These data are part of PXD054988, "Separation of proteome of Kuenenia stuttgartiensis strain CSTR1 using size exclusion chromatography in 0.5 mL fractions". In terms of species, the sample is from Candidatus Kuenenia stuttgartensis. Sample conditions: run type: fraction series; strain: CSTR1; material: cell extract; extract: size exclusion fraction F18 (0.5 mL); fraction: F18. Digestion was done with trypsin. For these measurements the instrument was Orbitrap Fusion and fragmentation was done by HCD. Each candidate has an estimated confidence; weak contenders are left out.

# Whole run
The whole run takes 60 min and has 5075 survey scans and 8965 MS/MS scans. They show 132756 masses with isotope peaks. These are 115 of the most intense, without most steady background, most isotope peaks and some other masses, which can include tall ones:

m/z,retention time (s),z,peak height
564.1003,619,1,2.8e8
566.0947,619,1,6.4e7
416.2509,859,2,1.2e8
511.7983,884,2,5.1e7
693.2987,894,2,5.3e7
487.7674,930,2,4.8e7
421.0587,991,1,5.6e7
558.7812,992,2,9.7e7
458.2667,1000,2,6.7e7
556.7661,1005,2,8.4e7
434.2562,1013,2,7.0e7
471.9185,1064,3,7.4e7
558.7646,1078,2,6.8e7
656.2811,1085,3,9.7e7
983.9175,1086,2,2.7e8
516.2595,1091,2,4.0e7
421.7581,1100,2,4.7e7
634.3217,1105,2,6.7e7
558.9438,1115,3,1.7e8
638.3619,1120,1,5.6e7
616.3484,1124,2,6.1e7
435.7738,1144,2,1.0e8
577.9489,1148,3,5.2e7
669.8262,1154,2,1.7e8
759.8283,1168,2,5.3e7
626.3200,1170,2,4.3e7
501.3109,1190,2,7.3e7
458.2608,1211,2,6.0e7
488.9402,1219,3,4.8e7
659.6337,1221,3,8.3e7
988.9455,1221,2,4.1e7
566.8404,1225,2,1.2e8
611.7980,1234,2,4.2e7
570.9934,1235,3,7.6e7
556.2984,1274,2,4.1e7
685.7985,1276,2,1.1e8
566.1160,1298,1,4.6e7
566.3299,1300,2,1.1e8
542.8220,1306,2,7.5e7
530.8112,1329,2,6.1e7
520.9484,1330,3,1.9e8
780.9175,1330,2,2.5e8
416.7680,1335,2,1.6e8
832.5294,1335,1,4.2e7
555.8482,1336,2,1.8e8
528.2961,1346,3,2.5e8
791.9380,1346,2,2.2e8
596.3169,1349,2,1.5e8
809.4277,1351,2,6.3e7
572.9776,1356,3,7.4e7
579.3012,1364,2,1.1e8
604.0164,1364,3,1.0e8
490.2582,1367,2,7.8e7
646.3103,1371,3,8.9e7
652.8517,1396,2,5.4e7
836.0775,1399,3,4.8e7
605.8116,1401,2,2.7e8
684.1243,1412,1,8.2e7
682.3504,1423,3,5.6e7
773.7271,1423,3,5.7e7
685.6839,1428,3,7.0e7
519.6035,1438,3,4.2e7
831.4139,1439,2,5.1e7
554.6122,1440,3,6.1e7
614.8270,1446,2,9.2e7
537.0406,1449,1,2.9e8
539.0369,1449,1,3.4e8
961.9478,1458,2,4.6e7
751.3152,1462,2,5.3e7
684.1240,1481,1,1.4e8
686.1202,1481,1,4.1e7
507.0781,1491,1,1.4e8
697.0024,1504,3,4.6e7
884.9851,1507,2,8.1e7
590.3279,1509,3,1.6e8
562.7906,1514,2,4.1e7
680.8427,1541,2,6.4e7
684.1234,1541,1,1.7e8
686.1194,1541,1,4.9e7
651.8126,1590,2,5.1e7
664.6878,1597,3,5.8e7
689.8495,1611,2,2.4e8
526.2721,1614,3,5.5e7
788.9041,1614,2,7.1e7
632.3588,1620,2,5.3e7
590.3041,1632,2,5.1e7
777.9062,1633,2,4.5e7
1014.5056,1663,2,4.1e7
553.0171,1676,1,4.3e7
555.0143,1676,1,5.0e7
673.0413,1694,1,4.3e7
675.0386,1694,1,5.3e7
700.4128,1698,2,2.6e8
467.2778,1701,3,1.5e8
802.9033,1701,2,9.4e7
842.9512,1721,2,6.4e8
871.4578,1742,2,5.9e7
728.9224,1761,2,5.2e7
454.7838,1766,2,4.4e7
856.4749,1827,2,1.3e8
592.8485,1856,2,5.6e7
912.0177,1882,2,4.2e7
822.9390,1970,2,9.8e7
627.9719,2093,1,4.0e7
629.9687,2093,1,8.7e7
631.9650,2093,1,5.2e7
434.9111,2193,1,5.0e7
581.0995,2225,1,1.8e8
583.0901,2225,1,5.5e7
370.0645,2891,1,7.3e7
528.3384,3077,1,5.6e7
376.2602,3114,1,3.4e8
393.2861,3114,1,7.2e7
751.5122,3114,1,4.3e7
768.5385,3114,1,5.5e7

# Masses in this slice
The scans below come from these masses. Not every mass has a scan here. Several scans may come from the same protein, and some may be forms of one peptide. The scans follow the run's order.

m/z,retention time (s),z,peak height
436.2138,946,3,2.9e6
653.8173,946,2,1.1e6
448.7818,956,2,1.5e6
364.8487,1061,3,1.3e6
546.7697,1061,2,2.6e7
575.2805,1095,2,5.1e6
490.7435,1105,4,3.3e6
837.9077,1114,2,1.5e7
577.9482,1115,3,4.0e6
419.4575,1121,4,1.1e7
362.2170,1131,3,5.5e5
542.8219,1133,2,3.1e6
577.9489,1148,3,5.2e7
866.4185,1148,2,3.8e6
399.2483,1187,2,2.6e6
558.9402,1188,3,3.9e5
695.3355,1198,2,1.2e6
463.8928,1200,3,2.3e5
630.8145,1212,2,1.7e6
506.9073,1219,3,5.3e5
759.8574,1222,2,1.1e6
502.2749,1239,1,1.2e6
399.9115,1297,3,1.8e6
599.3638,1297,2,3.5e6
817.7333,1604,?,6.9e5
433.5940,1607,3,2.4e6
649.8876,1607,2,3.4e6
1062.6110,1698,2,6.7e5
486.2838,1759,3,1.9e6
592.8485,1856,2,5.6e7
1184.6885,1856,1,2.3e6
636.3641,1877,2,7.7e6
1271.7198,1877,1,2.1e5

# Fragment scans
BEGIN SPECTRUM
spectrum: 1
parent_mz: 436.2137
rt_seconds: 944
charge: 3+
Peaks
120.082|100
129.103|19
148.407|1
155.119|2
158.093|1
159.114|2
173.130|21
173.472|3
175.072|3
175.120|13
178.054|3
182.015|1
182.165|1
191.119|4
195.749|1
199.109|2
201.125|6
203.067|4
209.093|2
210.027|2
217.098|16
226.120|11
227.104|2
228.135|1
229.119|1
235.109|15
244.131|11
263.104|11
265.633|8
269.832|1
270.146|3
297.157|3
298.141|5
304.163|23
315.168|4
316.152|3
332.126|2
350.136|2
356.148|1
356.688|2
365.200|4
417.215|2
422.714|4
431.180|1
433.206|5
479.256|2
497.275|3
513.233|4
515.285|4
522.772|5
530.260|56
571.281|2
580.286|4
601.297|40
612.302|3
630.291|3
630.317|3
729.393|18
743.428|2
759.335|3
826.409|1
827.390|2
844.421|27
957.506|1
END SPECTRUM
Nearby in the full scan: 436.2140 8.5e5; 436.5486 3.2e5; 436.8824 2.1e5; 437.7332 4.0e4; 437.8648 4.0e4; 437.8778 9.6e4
What each peak is: 120.082 -> imm. F, 158.093 -> y1-NH3, 173.130 -> int. SI-CO, 175.072 -> int. DS-CO, 175.120 -> y1, 199.109 -> int. PE-CO, 201.125 -> int. SI, 203.067 -> int. DS, 209.093 -> int. PE-H2O, 227.104 -> int. PE, 229.119 -> int. ID, 235.109 -> a2, 244.131 -> int. DK, 263.104 -> b2, 265.633 -> y4(2+), 298.141 -> int. APE, 304.163 -> y2, 315.168 -> int. DKA, 316.152 -> int. DSI, 332.126 -> b3-H2O, 350.136 -> b3, 356.148 -> int. PEE, 356.688 -> y6-NH3(2+), 365.200 -> y6(2+), 422.714 -> y7(2+), 431.180 -> int. DSID, 433.206 -> y3, 479.256 -> y8(2+), 513.233 -> y4-NH3, 522.772 -> y9(2+), 530.260 -> y4, 571.281 -> y10-H2O(2+), 580.286 -> y10(2+), 601.297 -> y5, 729.393 -> y6, 826.409 -> y7-H2O, 827.390 -> y7-NH3, 844.421 -> y7, 957.506 -> y8
Best candidate: FDSIDKAPEER [99%]

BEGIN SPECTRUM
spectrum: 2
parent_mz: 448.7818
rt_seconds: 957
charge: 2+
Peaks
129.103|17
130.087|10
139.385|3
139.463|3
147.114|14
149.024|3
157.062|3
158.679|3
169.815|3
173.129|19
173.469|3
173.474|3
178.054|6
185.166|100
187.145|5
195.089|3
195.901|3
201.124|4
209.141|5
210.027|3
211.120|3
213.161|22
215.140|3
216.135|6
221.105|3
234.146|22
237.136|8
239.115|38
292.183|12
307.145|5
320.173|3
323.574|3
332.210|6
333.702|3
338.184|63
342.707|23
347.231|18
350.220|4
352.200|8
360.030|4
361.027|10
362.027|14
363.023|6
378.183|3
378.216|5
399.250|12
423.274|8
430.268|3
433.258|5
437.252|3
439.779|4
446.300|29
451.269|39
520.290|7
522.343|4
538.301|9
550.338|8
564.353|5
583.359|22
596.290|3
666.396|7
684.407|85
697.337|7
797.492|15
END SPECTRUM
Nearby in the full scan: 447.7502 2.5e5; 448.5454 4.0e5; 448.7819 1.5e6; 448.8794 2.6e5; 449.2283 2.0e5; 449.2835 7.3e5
What each peak is: 129.103 -> y1-H2O, 130.087 -> y1-NH3, 147.114 -> y1, 173.129 -> int. LS-CO, 185.166 -> a2, 201.124 -> int. LS, 209.141 -> int. HV-CO, 211.120 -> int. TH-CO, 213.161 -> b2, 215.140 -> y4-NH3(2+), 216.135 -> y2-H2O, 221.105 -> int. TH-H2O, 234.146 -> y2, 237.136 -> int. HV, 239.115 -> int. TH, 292.183 -> y5(2+), 320.173 -> int. THV-H2O, 333.702 -> y6-H2O(2+), 338.184 -> int. THV, 342.707 -> y6(2+), 347.231 -> y3, 350.220 -> int. HVL, 352.200 -> int. ITH, 399.250 -> y7(2+), 423.274 -> a4, 433.258 -> b4-H2O, 437.252 -> int. HVLS, 439.779 -> precursor-H2O(2+), 446.300 -> y4, 451.269 -> b4, 522.343 -> a5, 550.338 -> b5, 583.359 -> y5, 666.396 -> y6-H2O, 684.407 -> y6, 797.492 -> y7
Best candidate: VITHVLSK [99%]

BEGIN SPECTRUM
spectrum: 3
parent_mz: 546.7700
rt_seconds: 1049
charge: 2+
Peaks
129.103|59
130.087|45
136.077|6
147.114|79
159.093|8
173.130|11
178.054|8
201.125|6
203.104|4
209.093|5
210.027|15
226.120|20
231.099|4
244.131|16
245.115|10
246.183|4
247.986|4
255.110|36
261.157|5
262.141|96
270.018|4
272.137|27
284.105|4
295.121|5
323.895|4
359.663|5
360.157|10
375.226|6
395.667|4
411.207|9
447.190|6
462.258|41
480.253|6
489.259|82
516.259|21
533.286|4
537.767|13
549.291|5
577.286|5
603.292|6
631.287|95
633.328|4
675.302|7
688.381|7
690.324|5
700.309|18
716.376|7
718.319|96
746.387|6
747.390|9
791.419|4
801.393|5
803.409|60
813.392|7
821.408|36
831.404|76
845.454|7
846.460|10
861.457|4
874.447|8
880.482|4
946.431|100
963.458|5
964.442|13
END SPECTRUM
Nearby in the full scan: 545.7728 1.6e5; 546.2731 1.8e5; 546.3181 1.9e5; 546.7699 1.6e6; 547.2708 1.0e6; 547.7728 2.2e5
What each peak is: 129.103 -> y1-H2O, 130.087 -> y1-NH3, 147.114 -> y1, 173.130 -> int. SI-CO, 201.125 -> int. SI, 244.131 -> y2-H2O, 245.115 -> y2-NH3, 255.110 -> b2-NH3, 262.141 -> y2, 272.137 -> b2, 359.663 -> b6(2+), 360.157 -> int. PFD, 375.226 -> y3, 411.207 -> y7(2+), 447.190 -> int. PFDS, 462.258 -> y4, 480.253 -> y8-H2O(2+), 489.259 -> y8(2+), 516.259 -> b4, 537.767 -> precursor-H2O(2+), 577.286 -> y5, 603.292 -> a5, 631.287 -> b5, 675.302 -> int. PFDSID, 690.324 -> a6, 700.309 -> b6-H2O, 718.319 -> b6, 803.409 -> a7, 813.392 -> b7-H2O, 821.408 -> y7, 831.404 -> b7, 946.431 -> b8
Best candidate: DRPFDSIDK [99%]

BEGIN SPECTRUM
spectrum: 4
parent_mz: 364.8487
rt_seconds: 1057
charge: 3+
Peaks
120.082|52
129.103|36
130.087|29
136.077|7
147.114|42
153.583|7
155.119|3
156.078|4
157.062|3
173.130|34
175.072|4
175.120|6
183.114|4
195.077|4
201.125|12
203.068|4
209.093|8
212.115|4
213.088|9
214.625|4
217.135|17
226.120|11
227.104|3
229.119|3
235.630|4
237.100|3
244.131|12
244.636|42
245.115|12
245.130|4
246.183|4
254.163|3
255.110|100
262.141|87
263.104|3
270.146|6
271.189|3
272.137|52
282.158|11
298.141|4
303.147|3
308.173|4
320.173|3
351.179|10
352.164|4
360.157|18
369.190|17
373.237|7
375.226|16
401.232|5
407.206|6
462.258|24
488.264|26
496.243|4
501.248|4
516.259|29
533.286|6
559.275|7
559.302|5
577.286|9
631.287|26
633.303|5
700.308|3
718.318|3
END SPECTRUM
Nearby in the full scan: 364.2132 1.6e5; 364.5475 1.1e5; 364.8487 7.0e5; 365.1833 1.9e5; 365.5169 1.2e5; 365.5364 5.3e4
The same neutral mass as scan 3, in a different charge state and at about the same time. Recurring here: scan 3's b4, b5, b6, y1, y2, y3, y4 and y5.
What each peak is: 120.082 -> imm. F, 129.103 -> y1-H2O, 130.087 -> y1-NH3, 147.114 -> y1, 173.130 -> int. SI-CO, 175.072 -> int. DS-CO, 183.114 -> int. SI-H2O, 201.125 -> int. SI, 203.068 -> int. DS, 217.135 -> int. PF-CO, 229.119 -> int. ID, 244.131 -> y2-H2O, 245.115 -> y2-NH3, 245.130 -> int. PF, 254.163 -> int. RP, 255.110 -> b2-NH3, 262.141 -> y2, 263.104 -> int. FD, 272.137 -> b2, 351.179 -> b3-H2O, 352.164 -> b3-NH3, 360.157 -> int. PFD, 369.190 -> b3, 375.226 -> y3, 401.232 -> int. RPF, 462.258 -> y4, 488.264 -> a4, 516.259 -> b4, 559.275 -> y5-H2O, 577.286 -> y5, 631.287 -> b5, 700.308 -> b6-H2O, 718.318 -> b6
Best candidate: DRPFDSIDK [99%]

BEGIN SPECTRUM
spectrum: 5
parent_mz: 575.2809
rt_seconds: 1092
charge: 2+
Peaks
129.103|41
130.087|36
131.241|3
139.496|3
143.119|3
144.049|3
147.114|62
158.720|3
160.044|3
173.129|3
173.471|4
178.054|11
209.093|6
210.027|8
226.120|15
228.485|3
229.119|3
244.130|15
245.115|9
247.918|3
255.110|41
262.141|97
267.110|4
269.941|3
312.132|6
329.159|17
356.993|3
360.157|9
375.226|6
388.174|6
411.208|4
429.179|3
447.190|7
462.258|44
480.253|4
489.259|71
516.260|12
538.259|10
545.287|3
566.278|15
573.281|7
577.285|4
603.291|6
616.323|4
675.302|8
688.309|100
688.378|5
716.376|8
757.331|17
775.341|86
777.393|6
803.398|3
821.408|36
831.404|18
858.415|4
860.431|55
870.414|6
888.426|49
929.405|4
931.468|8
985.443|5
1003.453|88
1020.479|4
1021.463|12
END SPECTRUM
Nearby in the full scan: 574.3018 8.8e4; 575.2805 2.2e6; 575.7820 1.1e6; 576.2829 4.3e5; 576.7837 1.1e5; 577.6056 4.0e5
Relative to scan 3, the neutral mass is about 57.02 Da heavier. Shared peaks include scan 3's y1, y2, y3, y4, y5, y7, y7(2+) and y8(2+). Moved by the same mass, divided by the ion's charge: that scan's b2 to 329.159, b4 to 573.281, b5 to 688.309, b6 to 775.341, b6(2+) to 388.174.
What each peak is: 129.103 -> y1-H2O, 130.087 -> y1-NH3, 147.114 -> y1, 229.119 -> int. ID, 244.130 -> y2-H2O, 245.115 -> y2-NH3, 262.141 -> y2, 312.132 -> b2-NH3, 329.159 -> b2, 360.157 -> int. PFD, 375.226 -> y3, 388.174 -> b6(2+), 411.208 -> y7(2+), 447.190 -> int. PFDS, 462.258 -> y4, 480.253 -> y8-H2O(2+), 489.259 -> y8(2+), 516.260 -> int. RPFD, 545.287 -> a4, 566.278 -> precursor-H2O(2+), 573.281 -> b4, 577.285 -> y5, 675.302 -> int. PFDSID, 688.309 -> b5, 757.331 -> b6-H2O, 775.341 -> b6, 803.398 -> y7-H2O, 821.408 -> y7, 860.431 -> a7, 870.414 -> b7-H2O, 888.426 -> b7, 985.443 -> b8-H2O, 1003.453 -> b8
Best candidate: (cam)-DRPFDSIDK [90%]

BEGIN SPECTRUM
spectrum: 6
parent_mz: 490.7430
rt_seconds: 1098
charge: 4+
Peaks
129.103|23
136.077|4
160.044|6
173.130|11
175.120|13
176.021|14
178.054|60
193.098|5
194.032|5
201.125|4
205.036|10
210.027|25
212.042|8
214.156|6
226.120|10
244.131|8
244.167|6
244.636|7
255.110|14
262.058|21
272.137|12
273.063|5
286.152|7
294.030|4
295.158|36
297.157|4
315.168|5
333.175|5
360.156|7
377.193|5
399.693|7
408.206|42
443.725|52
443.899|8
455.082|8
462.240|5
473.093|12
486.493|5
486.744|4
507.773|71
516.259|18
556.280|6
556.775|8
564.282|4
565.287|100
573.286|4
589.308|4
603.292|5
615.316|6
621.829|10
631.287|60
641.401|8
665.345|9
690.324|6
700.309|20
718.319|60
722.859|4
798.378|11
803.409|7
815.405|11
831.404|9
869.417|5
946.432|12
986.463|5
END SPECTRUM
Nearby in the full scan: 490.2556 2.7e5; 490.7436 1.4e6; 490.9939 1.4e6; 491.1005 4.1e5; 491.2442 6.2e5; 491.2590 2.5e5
Against scan 3, the neutral mass is about 867.42 Da heavier. The peaks in common include that scan's b2, b4, b5, b6, b7 and b8.
What each peak is: 173.130 -> int. SI-CO, 175.120 -> y1, 201.125 -> int. SI, 244.131 -> int. DK, 255.110 -> b2-NH3, 272.137 -> b2, 286.152 -> y2-H2O, 295.158 -> y4(2+), 315.168 -> int. DKA, 360.156 -> int. PFD, 377.193 -> y9(3+), 399.693 -> y6-NH3(2+), 408.206 -> y6(2+), 443.725 -> y7(2+), 443.899 -> y11(3+), 486.493 -> precursor-NH3(4+), 486.744 -> precursor-NH3(4+)+i, 507.773 -> y8(2+), 516.259 -> b4, 556.280 -> y9-H2O(2+), 556.775 -> y9-NH3(2+), 564.282 -> b10-H2O(2+), 565.287 -> y9(2+), 573.286 -> b10(2+), 589.308 -> y4, 603.292 -> a5, 621.829 -> y10(2+), 631.287 -> b5, 665.345 -> y11(2+), 690.324 -> a6, 700.309 -> b6-H2O, 718.319 -> b6, 722.859 -> y12(2+), 798.378 -> y6-NH3, 803.409 -> a7, 815.405 -> y6, 831.404 -> b7, 869.417 -> y7-NH3, 946.432 -> b8
Best candidate: DRPFDSIDKAPEERER [99%]

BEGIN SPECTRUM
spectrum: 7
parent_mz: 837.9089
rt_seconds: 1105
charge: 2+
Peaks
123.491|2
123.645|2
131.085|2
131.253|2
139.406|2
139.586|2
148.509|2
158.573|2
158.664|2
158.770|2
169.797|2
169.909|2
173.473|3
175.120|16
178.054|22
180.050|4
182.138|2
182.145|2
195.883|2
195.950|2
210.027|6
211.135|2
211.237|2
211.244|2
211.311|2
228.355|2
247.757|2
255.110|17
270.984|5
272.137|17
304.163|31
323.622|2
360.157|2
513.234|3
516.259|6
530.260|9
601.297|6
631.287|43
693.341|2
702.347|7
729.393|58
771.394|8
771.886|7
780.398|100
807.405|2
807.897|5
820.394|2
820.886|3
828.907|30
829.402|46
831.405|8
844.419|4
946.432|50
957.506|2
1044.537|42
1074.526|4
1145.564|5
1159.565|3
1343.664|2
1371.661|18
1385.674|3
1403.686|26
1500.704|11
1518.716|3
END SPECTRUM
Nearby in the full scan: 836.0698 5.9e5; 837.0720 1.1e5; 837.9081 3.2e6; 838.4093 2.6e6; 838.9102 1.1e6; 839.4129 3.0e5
Compared with scan 6, the neutral mass is about 285.14 Da lighter. The peaks in common include scan 6's b2, b4, b5, b7, b8 and y1. Moved by the same mass: that scan's y4 to 304.163 (y2 here), y6 to 530.260 (y4 here).
What each peak is: 175.120 -> y1, 255.110 -> b2-NH3, 272.137 -> b2, 304.163 -> y2, 360.157 -> int. PFD, 513.234 -> y4-NH3, 516.259 -> b4, 530.260 -> y4, 601.297 -> y5, 631.287 -> b5, 693.341 -> y12-H2O(2+), 702.347 -> y12(2+), 729.393 -> y6, 771.394 -> y13-H2O(2+), 771.886 -> y13-NH3(2+), 780.398 -> y13(2+), 828.907 -> precursor-H2O(2+), 829.402 -> precursor-NH3(2+), 831.405 -> b7, 844.419 -> y7, 946.432 -> b8, 957.506 -> y8, 1044.537 -> y9, 1074.526 -> b9, 1145.564 -> b10, 1159.565 -> y10, 1343.664 -> a12, 1371.661 -> b12, 1385.674 -> y12-H2O, 1403.686 -> y12, 1500.704 -> b13
Best candidate: DRPFDSIDKAPEER [99%]

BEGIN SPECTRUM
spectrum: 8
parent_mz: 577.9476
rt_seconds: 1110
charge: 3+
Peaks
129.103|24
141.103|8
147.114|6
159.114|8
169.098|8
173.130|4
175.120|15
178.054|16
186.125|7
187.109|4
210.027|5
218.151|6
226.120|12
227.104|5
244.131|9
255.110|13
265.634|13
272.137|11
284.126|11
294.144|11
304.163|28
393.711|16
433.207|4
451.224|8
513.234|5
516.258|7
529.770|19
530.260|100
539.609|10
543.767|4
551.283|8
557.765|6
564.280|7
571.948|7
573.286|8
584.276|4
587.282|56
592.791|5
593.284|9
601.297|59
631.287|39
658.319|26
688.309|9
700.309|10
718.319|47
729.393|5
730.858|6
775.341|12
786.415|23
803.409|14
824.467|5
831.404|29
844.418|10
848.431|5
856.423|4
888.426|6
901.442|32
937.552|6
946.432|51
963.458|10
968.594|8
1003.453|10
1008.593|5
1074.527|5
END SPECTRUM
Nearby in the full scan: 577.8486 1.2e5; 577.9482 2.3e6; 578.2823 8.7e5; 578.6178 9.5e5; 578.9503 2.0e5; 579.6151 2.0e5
What each peak is: nothing assigned
Best candidate: none found

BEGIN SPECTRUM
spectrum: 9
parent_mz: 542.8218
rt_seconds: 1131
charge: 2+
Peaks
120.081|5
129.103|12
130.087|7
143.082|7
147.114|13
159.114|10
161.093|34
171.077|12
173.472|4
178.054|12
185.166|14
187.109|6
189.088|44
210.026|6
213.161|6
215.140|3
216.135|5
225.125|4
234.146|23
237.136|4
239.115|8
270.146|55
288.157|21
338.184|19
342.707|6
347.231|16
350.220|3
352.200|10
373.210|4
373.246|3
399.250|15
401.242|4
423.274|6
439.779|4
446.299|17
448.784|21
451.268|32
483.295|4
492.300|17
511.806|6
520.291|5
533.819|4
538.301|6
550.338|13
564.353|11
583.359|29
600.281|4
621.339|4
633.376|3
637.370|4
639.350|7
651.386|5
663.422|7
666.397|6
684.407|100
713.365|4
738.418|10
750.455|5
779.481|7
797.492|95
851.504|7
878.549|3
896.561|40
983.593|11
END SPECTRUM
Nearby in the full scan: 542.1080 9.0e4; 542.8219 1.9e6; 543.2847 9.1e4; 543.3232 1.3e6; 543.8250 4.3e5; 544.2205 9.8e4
Against scan 2, the neutral mass is about 188.08 Da heavier. The peaks in common include that scan's y2, y3, y4, y5, y6, y6(2+), y7 and y7(2+). Moved by the same mass: that scan's b2 to 401.242 (b4 here), b4 to 639.350 (b6 here), b5 to 738.418 (b7 here).
What each peak is: 129.103 -> y1-H2O, 130.087 -> y1-NH3, 147.114 -> y1, 159.114 -> int. SV-CO, 161.093 -> a2, 171.077 -> b2-H2O, 185.166 -> int. VI-CO, 187.109 -> int. SV, 189.088 -> b2, 213.161 -> int. VI, 215.140 -> int. IT, 216.135 -> y2-H2O, 234.146 -> y2, 237.136 -> int. HV, 239.115 -> int. TH, 270.146 -> b3-H2O, 288.157 -> b3, 338.184 -> int. THV, 342.707 -> y6(2+), 347.231 -> y3, 350.220 -> int. HVL, 352.200 -> int. ITH, 373.246 -> a4, 399.250 -> y7(2+), 401.242 -> b4, 439.779 -> y8-H2O(2+), 446.299 -> y4, 448.784 -> y8(2+), 451.268 -> int. VITH, 483.295 -> y9-H2O(2+), 492.300 -> y9(2+), 533.819 -> precursor-H2O(2+), 583.359 -> y5, 621.339 -> b6-H2O, 639.350 -> b6, 666.397 -> y6-H2O, 684.407 -> y6, 738.418 -> b7, 779.481 -> y7-H2O, 797.492 -> y7, 851.504 -> b8, 878.549 -> y8-H2O, 896.561 -> y8, 983.593 -> y9
Best candidate: TSVITHVLSK [99%]

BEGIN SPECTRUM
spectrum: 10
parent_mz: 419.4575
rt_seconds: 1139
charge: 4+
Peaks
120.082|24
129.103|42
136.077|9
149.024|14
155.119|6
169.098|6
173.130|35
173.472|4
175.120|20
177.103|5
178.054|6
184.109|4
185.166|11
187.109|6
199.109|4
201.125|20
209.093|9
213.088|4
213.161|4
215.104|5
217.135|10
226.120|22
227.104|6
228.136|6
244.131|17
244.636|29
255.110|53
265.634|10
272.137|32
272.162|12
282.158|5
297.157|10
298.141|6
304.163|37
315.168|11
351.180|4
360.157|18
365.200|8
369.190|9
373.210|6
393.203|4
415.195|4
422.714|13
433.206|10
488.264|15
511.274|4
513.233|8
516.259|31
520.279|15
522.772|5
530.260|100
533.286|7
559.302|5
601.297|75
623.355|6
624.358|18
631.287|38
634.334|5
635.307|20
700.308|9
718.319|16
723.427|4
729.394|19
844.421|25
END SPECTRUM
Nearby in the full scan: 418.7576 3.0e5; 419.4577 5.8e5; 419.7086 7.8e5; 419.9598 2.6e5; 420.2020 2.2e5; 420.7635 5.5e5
The same neutral mass as scan 7, in a different charge state. Shared peaks include scan 7's b4, b5, y1, y2, y4, y5, y6 and y7.
What each peak is: 120.082 -> imm. F, 169.098 -> int. AP, 173.130 -> int. SI-CO, 175.120 -> y1, 199.109 -> int. PE-CO, 201.125 -> int. SI, 209.093 -> int. PE-H2O, 227.104 -> int. PE, 244.131 -> int. DK, 255.110 -> b2-NH3, 265.634 -> y4(2+), 272.137 -> b2, 298.141 -> int. APE, 304.163 -> y2, 315.168 -> int. DKA, 351.180 -> b3-H2O, 360.157 -> int. PFD, 365.200 -> y6(2+), 369.190 -> b3, 415.195 -> y3-H2O, 422.714 -> y7(2+), 433.206 -> y3, 488.264 -> a4, 513.233 -> y4-NH3, 516.259 -> b4, 522.772 -> y9(2+), 530.260 -> y4, 601.297 -> y5, 631.287 -> b5, 700.308 -> b6-H2O, 718.319 -> b6, 729.394 -> y6, 844.421 -> y7
Best candidate: DRPFDSIDKAPEER [99%]

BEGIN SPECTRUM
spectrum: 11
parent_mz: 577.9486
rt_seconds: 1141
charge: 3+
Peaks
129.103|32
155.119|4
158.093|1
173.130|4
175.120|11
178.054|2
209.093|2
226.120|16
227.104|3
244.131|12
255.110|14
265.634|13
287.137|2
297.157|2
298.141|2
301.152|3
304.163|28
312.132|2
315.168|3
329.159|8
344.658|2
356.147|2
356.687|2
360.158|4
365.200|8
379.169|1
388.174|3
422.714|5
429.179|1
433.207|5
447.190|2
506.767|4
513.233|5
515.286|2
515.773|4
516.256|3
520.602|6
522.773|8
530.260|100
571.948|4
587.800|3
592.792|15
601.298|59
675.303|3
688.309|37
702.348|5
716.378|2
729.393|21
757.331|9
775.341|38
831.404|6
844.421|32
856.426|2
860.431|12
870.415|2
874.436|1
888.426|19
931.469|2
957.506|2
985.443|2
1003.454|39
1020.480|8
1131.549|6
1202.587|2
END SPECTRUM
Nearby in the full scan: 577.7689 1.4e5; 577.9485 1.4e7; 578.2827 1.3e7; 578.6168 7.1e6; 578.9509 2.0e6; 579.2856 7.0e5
Compared with scan 7, this peptide measures about 57.02 Da heavier. Shared peaks include scan 7's y1, y2, y4, y5, y6, y7, y8 and y12(2+). Shifted by that mass: that scan's b2 to 329.159, b5 to 688.309, b7 to 888.426, b8 to 1003.454, b9 to 1131.549.
What each peak is: 158.093 -> y1-NH3, 175.120 -> y1, 209.093 -> int. PE-H2O, 227.104 -> int. PE, 244.131 -> int. DK, 265.634 -> y4(2+), 287.137 -> y2-NH3, 298.141 -> int. APE, 301.152 -> y5(2+), 304.163 -> y2, 312.132 -> b2-NH3, 315.168 -> int. DKA, 329.159 -> b2, 344.658 -> b5(2+), 356.147 -> int. PEE, 356.687 -> y6-NH3(2+), 360.158 -> int. PFD, 365.200 -> y6(2+), 379.169 -> b6-H2O(2+), 388.174 -> b6(2+), 422.714 -> y7(2+), 433.207 -> y3, 447.190 -> int. PFDS, 513.233 -> y4-NH3, 516.256 -> int. RPFD, 520.602 -> y13(3+), 522.773 -> y9(2+), 530.260 -> y4, 571.948 -> precursor-H2O(3+), 592.792 -> b10-H2O(2+), 601.298 -> y5, 675.303 -> int. PFDSID, 688.309 -> b5, 702.348 -> y12(2+), 729.393 -> y6, 757.331 -> b6-H2O, 775.341 -> b6, 844.421 -> y7, 860.431 -> a7, 870.415 -> b7-H2O, 888.426 -> b7, 957.506 -> y8, 985.443 -> b8-H2O, 1003.454 -> b8, 1131.549 -> b9, 1202.587 -> b10
Best candidate: (cam)-DRPFDSIDKAPEER [75%]

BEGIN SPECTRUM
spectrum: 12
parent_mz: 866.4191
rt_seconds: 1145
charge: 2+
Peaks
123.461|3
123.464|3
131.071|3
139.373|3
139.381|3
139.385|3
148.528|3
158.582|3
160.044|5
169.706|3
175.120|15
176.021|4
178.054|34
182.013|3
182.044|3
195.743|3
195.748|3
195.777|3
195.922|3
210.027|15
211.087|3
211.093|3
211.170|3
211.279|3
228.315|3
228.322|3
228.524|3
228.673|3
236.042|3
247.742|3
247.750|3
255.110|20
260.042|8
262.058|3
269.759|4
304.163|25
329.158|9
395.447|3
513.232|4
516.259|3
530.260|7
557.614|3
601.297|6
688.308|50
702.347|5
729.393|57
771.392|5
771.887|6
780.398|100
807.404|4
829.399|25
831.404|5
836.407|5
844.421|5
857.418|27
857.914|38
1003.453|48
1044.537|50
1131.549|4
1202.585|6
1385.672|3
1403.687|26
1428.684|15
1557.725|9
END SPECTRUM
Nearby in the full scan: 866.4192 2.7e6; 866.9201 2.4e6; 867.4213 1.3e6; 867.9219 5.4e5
Compared with scan 7, this peptide measures about 57.02 Da heavier. Shared peaks include that scan's y4, y5, y6, y7, y9, y12, y12(2+) and y13(2+). Moved by the same mass: that scan's b2 to 329.158, b5 to 688.308, b8 to 1003.453, b9 to 1131.549, b10 to 1202.585.
What each peak is: 175.120 -> y1, 304.163 -> y2, 329.158 -> b2, 513.232 -> y4-NH3, 516.259 -> int. RPFD, 530.260 -> y4, 601.297 -> y5, 688.308 -> b5, 702.347 -> y12(2+), 729.393 -> y6, 771.392 -> y13-H2O(2+), 771.887 -> y13-NH3(2+), 780.398 -> y13(2+), 844.421 -> y7, 857.418 -> precursor-H2O(2+), 857.914 -> precursor-NH3(2+), 1003.453 -> b8, 1044.537 -> y9, 1131.549 -> b9, 1202.585 -> b10, 1385.672 -> y12-H2O, 1403.687 -> y12, 1428.684 -> b12, 1557.725 -> b13
Best candidate: (cam)-DRPFDSIDKAPEER [75%] / D(cam)RPFDSIDKAPEER [15%]

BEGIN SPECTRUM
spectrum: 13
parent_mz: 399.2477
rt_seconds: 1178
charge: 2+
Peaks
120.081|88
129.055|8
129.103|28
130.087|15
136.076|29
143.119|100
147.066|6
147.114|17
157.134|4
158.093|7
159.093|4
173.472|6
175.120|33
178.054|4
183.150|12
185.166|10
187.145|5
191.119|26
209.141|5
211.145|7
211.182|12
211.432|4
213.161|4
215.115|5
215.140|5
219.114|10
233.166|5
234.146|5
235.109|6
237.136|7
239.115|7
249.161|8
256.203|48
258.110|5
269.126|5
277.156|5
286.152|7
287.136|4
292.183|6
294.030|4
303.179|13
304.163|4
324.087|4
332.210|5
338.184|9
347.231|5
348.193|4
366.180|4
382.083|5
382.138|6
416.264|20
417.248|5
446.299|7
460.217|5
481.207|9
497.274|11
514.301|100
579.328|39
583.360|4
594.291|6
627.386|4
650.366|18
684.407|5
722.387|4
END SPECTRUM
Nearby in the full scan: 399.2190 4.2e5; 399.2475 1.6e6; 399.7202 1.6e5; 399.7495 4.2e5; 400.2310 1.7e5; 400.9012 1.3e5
Against scan 2, the neutral mass is about 99.07 Da lighter. The peaks in common include that scan's y1, y2, y3, y4, y5, y5(2+) and y6.
What each peak is: 129.103 -> y1-H2O, 130.087 -> y1-NH3, 147.114 -> y1, 187.145 -> a2, 215.140 -> b2, 234.146 -> y2, 292.183 -> y5(2+), 347.231 -> y3, 446.299 -> y4, 583.360 -> y5, 684.407 -> y6
Best candidate: ITHVLSK [85%]

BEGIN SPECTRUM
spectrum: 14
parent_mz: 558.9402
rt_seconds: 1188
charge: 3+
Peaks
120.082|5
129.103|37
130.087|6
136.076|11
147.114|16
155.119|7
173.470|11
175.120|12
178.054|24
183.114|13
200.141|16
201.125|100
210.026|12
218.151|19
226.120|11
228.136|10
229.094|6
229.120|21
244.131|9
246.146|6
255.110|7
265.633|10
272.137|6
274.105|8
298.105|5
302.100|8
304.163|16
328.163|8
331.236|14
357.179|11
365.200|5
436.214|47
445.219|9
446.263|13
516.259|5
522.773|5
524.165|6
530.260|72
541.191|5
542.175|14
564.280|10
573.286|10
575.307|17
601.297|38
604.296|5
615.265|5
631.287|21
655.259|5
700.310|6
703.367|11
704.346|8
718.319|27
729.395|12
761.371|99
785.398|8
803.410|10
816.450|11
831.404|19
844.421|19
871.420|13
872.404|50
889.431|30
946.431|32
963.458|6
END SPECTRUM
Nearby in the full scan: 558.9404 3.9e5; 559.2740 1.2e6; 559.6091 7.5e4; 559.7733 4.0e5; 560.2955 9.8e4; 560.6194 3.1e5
Same neutral mass as scan 10, in a different charge state. The peaks in common include scan 10's y2, y4, y4(2+), y5, y6, y6(2+), y7 and y9(2+).
What each peak is: 120.082 -> imm. F, 175.120 -> y1, 255.110 -> b2-NH3, 265.633 -> y4(2+), 272.137 -> b2, 304.163 -> y2, 365.200 -> y6(2+), 436.214 -> y11(3+), 516.259 -> b4, 522.773 -> y9(2+), 530.260 -> y4, 564.280 -> b10-H2O(2+), 573.286 -> b10(2+), 601.297 -> y5, 631.287 -> b5, 700.310 -> b6-H2O, 718.319 -> b6, 729.395 -> y6, 803.410 -> a7, 831.404 -> b7, 844.421 -> y7, 946.431 -> b8
Best candidate: DRPFDSIDKAPEER [99%]

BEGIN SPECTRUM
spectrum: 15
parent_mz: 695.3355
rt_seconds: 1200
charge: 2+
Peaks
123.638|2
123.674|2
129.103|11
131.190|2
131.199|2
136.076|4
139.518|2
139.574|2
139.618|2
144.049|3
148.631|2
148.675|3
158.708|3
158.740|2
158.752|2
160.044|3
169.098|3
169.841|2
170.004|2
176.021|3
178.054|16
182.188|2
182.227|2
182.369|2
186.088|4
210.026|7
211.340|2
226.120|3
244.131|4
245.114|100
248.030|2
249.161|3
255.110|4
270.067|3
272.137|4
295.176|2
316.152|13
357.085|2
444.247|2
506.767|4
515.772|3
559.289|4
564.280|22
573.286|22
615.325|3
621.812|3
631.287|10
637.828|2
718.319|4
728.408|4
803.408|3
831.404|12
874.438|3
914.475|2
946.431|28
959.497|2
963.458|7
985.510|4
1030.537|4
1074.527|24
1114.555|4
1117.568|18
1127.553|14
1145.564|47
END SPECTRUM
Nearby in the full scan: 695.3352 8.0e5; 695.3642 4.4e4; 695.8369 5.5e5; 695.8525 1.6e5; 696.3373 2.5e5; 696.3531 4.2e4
Relative to scan 14, the neutral mass is about 285.14 Da lighter. The peaks in common include scan 14's b2, b5, b6, b7, b8 and b10(2+). Moved by the same mass: that scan's y4 to 245.114 (y2 here), y5 to 316.152 (y3 here), y6 to 444.247 (y4 here).
What each peak is: 169.098 -> int. AP, 244.131 -> int. DK, 245.114 -> y2, 255.110 -> b2-NH3, 272.137 -> b2, 316.152 -> y3, 444.247 -> y4, 564.280 -> b10-H2O(2+), 573.286 -> b10(2+), 621.812 -> b11(2+), 631.287 -> b5, 637.828 -> y11(2+), 718.319 -> b6, 803.408 -> a7, 831.404 -> b7, 946.431 -> b8, 1074.527 -> b9, 1117.568 -> a10, 1127.553 -> b10-H2O, 1145.564 -> b10
Best candidate: DRPFDSIDKAPE [99%]

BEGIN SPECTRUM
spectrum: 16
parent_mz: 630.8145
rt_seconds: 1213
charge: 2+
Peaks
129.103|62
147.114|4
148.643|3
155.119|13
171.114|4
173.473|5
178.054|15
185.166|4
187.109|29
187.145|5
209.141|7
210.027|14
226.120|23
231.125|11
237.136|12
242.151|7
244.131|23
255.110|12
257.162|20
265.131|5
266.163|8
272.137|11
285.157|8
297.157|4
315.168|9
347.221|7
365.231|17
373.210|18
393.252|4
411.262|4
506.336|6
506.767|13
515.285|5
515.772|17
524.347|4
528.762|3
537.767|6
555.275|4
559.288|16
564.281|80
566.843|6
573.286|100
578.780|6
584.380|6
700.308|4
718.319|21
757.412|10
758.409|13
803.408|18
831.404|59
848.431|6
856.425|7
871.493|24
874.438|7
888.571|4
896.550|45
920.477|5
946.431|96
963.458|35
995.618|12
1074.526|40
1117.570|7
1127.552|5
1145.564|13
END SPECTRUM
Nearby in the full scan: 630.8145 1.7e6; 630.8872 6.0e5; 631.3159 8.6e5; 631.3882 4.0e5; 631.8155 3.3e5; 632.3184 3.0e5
Relative to scan 15, the neutral mass is about 129.04 Da lighter. Shared peaks include scan 15's b2, b6, b7, b8, b9, b10 and b10(2+). Moved by the same mass: that scan's y3 to 187.109 (y2 here).
What each peak is: 187.109 -> y2, 244.131 -> int. DK, 255.110 -> b2-NH3, 272.137 -> b2, 315.168 -> int. DKA, 528.762 -> b9-H2O(2+), 537.767 -> b9(2+), 564.281 -> b10-H2O(2+), 573.286 -> b10(2+), 700.308 -> b6-H2O, 718.319 -> b6, 803.408 -> a7, 831.404 -> b7, 874.438 -> y8-H2O, 946.431 -> b8, 1074.526 -> b9, 1117.570 -> a10, 1127.552 -> b10-H2O, 1145.564 -> b10
Best candidate: DRPFDSIDKAP [99%]

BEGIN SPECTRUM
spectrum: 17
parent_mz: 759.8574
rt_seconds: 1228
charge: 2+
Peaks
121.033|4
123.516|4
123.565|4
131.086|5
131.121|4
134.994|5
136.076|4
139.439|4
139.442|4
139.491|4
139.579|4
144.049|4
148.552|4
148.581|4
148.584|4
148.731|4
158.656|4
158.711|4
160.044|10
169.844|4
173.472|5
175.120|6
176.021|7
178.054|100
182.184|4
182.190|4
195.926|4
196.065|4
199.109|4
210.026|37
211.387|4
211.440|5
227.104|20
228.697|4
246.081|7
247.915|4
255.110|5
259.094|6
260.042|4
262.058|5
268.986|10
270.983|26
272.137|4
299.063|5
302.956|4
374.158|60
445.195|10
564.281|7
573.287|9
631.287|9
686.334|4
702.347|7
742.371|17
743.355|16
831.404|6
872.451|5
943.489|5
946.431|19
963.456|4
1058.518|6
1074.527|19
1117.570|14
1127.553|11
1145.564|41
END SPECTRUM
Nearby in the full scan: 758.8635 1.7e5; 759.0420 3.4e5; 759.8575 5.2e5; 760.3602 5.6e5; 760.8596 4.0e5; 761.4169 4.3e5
Against scan 15, this peptide measures about 129.04 Da heavier. Recurring here: scan 15's b2, b5, b7, b8, b9 and b10. Shifted by that mass, divided by the ion's charge: that scan's b11(2+) to 686.334 (b12(2+) here), y2 to 374.158 (y3 here), y3 to 445.195 (y4 here), y4 to 573.287 (y5 here), y11(2+) to 702.347 (y12(2+) here).
What each peak is: 255.110 -> b2-NH3, 259.094 -> y2-H2O, 272.137 -> b2, 374.158 -> y3, 445.195 -> y4, 564.281 -> b10-H2O(2+), 573.287 -> y5, 631.287 -> b5, 686.334 -> b12(2+), 702.347 -> y12(2+), 831.404 -> b7, 946.431 -> b8, 1074.527 -> b9, 1117.570 -> a10, 1127.553 -> b10-H2O, 1145.564 -> b10
Best candidate: DRPFDSIDKAPEE [99%]

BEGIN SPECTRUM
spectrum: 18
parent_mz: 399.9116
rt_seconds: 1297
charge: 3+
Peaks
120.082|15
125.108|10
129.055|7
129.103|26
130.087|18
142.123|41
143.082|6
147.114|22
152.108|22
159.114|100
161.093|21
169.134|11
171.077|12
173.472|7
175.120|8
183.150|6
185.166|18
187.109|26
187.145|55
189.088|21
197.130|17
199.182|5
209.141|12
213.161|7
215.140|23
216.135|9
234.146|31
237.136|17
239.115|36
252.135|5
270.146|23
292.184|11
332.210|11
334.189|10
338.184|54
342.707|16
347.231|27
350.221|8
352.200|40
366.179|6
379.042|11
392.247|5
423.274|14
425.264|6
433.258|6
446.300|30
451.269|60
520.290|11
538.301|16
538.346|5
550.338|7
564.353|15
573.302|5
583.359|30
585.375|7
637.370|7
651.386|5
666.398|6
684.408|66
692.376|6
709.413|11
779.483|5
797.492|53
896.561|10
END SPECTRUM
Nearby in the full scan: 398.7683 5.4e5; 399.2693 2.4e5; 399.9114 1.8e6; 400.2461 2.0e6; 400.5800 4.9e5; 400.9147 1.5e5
Compared with scan 9, the neutral mass is about 113.08 Da heavier. The peaks in common include scan 9's y2, y3, y4, y5, y6, y6(2+), y7 and y8.
What each peak is: 129.103 -> y1-H2O, 130.087 -> y1-NH3, 147.114 -> y1, 187.145 -> a2, 197.130 -> b2-H2O, 215.140 -> b2, 216.135 -> y2-H2O, 234.146 -> y2, 292.184 -> y5(2+), 334.189 -> int. ITH-H2O, 338.184 -> int. THV, 342.707 -> y6(2+), 347.231 -> y3, 350.221 -> int. HVL, 352.200 -> int. ITH, 446.300 -> y4, 451.269 -> int. VITH, 583.359 -> y5, 666.398 -> y6-H2O, 684.408 -> y6, 779.483 -> y7-H2O, 797.492 -> y7, 896.561 -> y8
Best candidate: LTSVITHVLSK [99%]

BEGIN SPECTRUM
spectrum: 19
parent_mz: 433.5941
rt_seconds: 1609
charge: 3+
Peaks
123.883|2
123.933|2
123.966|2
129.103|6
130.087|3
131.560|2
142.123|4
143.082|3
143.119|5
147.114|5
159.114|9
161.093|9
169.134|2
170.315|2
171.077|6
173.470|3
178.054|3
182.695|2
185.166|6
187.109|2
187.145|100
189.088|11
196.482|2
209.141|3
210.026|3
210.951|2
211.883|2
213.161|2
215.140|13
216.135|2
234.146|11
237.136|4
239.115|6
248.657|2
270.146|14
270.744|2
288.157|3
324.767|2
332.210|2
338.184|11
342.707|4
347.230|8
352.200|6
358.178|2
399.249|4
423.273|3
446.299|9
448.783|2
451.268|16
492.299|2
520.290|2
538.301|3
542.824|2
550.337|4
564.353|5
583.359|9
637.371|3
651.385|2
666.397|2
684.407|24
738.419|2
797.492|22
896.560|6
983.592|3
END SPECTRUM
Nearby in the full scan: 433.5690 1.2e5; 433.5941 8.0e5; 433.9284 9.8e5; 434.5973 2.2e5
Compared with scan 18, the neutral mass is about 101.05 Da heavier. Recurring here: that scan's y2, y3, y4, y5, y6, y6(2+), y7 and y8.
What each peak is: 129.103 -> y1-H2O, 130.087 -> y1-NH3, 147.114 -> y1, 159.114 -> int. SV-CO, 161.093 -> int. TS-CO, 171.077 -> int. TS-H2O, 185.166 -> int. VI-CO, 187.109 -> int. SV, 187.145 -> a2, 189.088 -> int. TS, 209.141 -> int. HV-CO, 213.161 -> int. VI, 215.140 -> b2, 216.135 -> y2-H2O, 234.146 -> y2, 237.136 -> int. HV, 239.115 -> int. TH, 270.146 -> int. TSV-H2O, 288.157 -> int. TSV, 338.184 -> int. THV, 342.707 -> y6(2+), 347.230 -> y3, 352.200 -> int. ITH, 399.249 -> y7(2+), 446.299 -> y4, 448.783 -> y8(2+), 451.268 -> int. VITH, 492.299 -> y9(2+), 542.824 -> y10(2+), 583.359 -> y5, 666.397 -> y6-H2O, 684.407 -> y6, 797.492 -> y7, 896.560 -> y8, 983.592 -> y9
Best candidate: TLTSVITHVLSK [99%]

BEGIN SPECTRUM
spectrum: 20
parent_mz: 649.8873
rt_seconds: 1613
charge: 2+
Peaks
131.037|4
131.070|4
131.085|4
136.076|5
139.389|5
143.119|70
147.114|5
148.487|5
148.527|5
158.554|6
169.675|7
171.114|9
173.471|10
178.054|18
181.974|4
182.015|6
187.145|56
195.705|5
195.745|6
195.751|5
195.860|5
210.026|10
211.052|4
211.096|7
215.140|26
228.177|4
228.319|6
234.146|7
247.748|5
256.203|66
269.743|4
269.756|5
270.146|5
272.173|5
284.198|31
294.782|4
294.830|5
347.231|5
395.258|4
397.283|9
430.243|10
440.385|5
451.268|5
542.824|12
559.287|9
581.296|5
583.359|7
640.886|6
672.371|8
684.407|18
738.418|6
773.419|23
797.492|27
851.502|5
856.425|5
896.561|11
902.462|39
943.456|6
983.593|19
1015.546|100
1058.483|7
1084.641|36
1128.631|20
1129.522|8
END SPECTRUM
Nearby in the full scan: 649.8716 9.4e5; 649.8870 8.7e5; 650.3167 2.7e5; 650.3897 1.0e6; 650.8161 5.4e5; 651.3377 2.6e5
The same neutral mass as scan 19, in a different charge state and at about the same time. Recurring here: scan 19's y2, y3, y5, y6, y7, y8, y9 and y10(2+).
What each peak is: 147.114 -> y1, 187.145 -> a2, 215.140 -> b2, 234.146 -> y2, 347.231 -> y3, 451.268 -> int. VITH, 542.824 -> y10(2+), 583.359 -> y5, 640.886 -> precursor-H2O(2+), 684.407 -> y6, 797.492 -> y7, 896.561 -> y8, 983.593 -> y9, 1084.641 -> y10
Best candidate: TLTSVITHVLSK [99%]

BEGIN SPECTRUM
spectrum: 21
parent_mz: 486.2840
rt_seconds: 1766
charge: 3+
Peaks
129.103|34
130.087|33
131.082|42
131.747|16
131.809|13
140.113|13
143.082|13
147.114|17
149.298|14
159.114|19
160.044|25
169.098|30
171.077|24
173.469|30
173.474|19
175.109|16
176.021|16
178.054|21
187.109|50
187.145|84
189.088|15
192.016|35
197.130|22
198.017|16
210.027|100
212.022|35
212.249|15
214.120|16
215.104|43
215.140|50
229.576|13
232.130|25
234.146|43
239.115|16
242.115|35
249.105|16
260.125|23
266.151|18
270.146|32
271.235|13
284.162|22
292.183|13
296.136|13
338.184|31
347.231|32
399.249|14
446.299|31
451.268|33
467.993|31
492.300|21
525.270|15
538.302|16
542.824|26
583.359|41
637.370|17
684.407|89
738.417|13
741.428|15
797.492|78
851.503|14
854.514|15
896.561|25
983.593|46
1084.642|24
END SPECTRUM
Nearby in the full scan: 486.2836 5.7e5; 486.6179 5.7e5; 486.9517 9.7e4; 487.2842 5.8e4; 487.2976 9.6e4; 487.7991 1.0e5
What each peak is: nothing assigned
Best candidate: unidentified

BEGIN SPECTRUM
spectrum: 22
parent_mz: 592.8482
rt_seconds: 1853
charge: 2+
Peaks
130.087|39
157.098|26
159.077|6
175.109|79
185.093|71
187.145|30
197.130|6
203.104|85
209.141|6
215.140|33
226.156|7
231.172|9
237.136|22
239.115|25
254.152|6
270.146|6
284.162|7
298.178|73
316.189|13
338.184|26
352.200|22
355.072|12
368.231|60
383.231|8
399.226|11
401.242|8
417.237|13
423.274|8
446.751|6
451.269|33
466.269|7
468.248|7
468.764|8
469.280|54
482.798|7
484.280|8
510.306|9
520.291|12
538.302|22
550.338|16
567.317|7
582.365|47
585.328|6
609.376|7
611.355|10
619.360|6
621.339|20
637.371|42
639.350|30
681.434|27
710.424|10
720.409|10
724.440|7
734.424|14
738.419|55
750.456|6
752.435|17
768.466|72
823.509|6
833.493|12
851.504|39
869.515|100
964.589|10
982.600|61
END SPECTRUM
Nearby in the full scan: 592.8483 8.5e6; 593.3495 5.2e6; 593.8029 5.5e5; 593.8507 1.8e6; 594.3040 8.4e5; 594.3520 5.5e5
What each peak is: 175.109 -> a2, 185.093 -> b2-H2O, 187.145 -> int. TL-CO, 197.130 -> int. TL-H2O, 203.104 -> b2, 209.141 -> int. HV-CO, 215.140 -> int. TL, 231.172 -> y2, 237.136 -> int. HV, 239.115 -> int. TH, 298.178 -> b3-H2O, 316.189 -> b3, 338.184 -> int. THV, 352.200 -> int. ITH, 368.231 -> y3, 399.226 -> b4-H2O, 401.242 -> int. LTSV, 417.237 -> b4, 451.269 -> y4-H2O, 468.764 -> b9-H2O(2+), 469.280 -> y4, 482.798 -> y9-H2O(2+), 582.365 -> y5, 585.328 -> b6-H2O, 681.434 -> y6, 750.456 -> y7-H2O, 768.466 -> y7, 851.504 -> y8-H2O, 869.515 -> y8, 964.589 -> y9-H2O, 982.600 -> y9
Best candidate: TTLTSVITHVL [99%]

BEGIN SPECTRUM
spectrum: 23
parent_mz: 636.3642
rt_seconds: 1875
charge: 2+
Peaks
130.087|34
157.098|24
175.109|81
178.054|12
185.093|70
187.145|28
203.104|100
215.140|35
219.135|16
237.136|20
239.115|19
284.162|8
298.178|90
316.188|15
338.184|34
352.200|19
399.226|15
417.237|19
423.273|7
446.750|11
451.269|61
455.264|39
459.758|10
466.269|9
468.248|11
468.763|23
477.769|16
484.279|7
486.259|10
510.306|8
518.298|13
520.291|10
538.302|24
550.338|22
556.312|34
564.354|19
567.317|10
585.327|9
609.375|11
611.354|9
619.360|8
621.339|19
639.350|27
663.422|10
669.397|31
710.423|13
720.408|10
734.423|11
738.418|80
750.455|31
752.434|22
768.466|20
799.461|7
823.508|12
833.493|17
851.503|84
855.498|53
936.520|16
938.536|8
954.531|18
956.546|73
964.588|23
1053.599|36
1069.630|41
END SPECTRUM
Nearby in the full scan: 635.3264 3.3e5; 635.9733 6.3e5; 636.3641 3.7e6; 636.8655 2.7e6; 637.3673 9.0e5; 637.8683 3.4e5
Relative to scan 22, this peptide measures about 87.03 Da heavier. Shared peaks include scan 22's b2, b3 and b4. Shifted by that mass: scan 22's y3 to 455.264 (y4 here), y4 to 556.312 (y5 here), y5 to 669.397 (y6 here), y6 to 768.466 (y7 here), y7 to 855.498 (y8 here).
What each peak is: 175.109 -> a2, 185.093 -> b2-H2O, 187.145 -> int. TL-CO, 203.104 -> b2, 215.140 -> int. TL, 219.135 -> y2, 237.136 -> int. HV, 239.115 -> int. TH, 298.178 -> b3-H2O, 316.188 -> b3, 338.184 -> int. THV, 352.200 -> int. ITH, 399.226 -> b4-H2O, 417.237 -> b4, 451.269 -> int. VITH, 455.264 -> y4, 468.763 -> b9-H2O(2+), 477.769 -> b9(2+), 486.259 -> b5-H2O, 518.298 -> b10-H2O(2+), 538.302 -> y5-H2O, 556.312 -> y5, 585.327 -> b6-H2O, 669.397 -> y6, 750.455 -> y7-H2O, 768.466 -> y7, 799.461 -> b8-H2O, 855.498 -> y8, 936.520 -> b9-H2O, 938.536 -> y9-H2O, 954.531 -> b9, 956.546 -> y9, 1053.599 -> b10, 1069.630 -> y10
Best candidate: TTLTSVITHVLS [99%]

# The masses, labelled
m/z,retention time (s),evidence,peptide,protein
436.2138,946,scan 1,FDSIDKAPEER,tufA
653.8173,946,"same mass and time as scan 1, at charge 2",FDSIDKAPEER,tufA
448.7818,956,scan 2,VITHVLSK,tufA
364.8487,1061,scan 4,DRPFDSIDK,tufA
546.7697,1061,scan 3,DRPFDSIDK,tufA
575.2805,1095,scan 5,(cam)-DRPFDSIDK,tufA
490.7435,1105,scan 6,DRPFDSIDKAPEERER,tufA
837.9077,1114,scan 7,DRPFDSIDKAPEER,tufA
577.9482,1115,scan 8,no label,-
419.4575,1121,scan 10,DRPFDSIDKAPEER,tufA
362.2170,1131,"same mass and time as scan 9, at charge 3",TSVITHVLSK,tufA
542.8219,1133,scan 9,TSVITHVLSK,tufA
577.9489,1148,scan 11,(cam)-DRPFDSIDKAPEER (uncertain),"tufA, if the peptide is right"
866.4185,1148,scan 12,(cam)-DRPFDSIDKAPEER (site uncertain),tufA
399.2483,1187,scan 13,ITHVLSK,tufA
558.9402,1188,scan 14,DRPFDSIDKAPEER,tufA
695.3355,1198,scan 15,DRPFDSIDKAPE,tufA
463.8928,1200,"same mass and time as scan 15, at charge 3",DRPFDSIDKAPE,tufA
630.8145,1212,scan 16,DRPFDSIDKAP,tufA
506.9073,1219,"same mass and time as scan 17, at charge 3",DRPFDSIDKAPEE,tufA
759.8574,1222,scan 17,DRPFDSIDKAPEE,tufA
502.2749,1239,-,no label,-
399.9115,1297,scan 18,LTSVITHVLSK,tufA
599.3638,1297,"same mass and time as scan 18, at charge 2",LTSVITHVLSK,tufA
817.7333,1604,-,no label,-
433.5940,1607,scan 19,TLTSVITHVLSK,tufA
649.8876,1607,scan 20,TLTSVITHVLSK,tufA
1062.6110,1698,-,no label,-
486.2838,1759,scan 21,no label,-
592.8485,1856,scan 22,TTLTSVITHVL,tufA
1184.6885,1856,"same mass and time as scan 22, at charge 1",TTLTSVITHVL,tufA
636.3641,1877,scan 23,TTLTSVITHVLS,tufA
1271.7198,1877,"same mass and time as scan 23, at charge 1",TTLTSVITHVLS,tufA

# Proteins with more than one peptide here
- Scans 1, 2, 3, 4, 5, 6, 7, 9, 10, 12, 13, 14, 15, 16, 17, 18, 19, 20, 22 and 23: 14 peptides of Elongation factor Tu (tufA, Q1Q123, Kuenenia stuttgartiensis). These scans cover residues 26-38 and 44-59 of its 400 residues. Scan 11 may belong here too.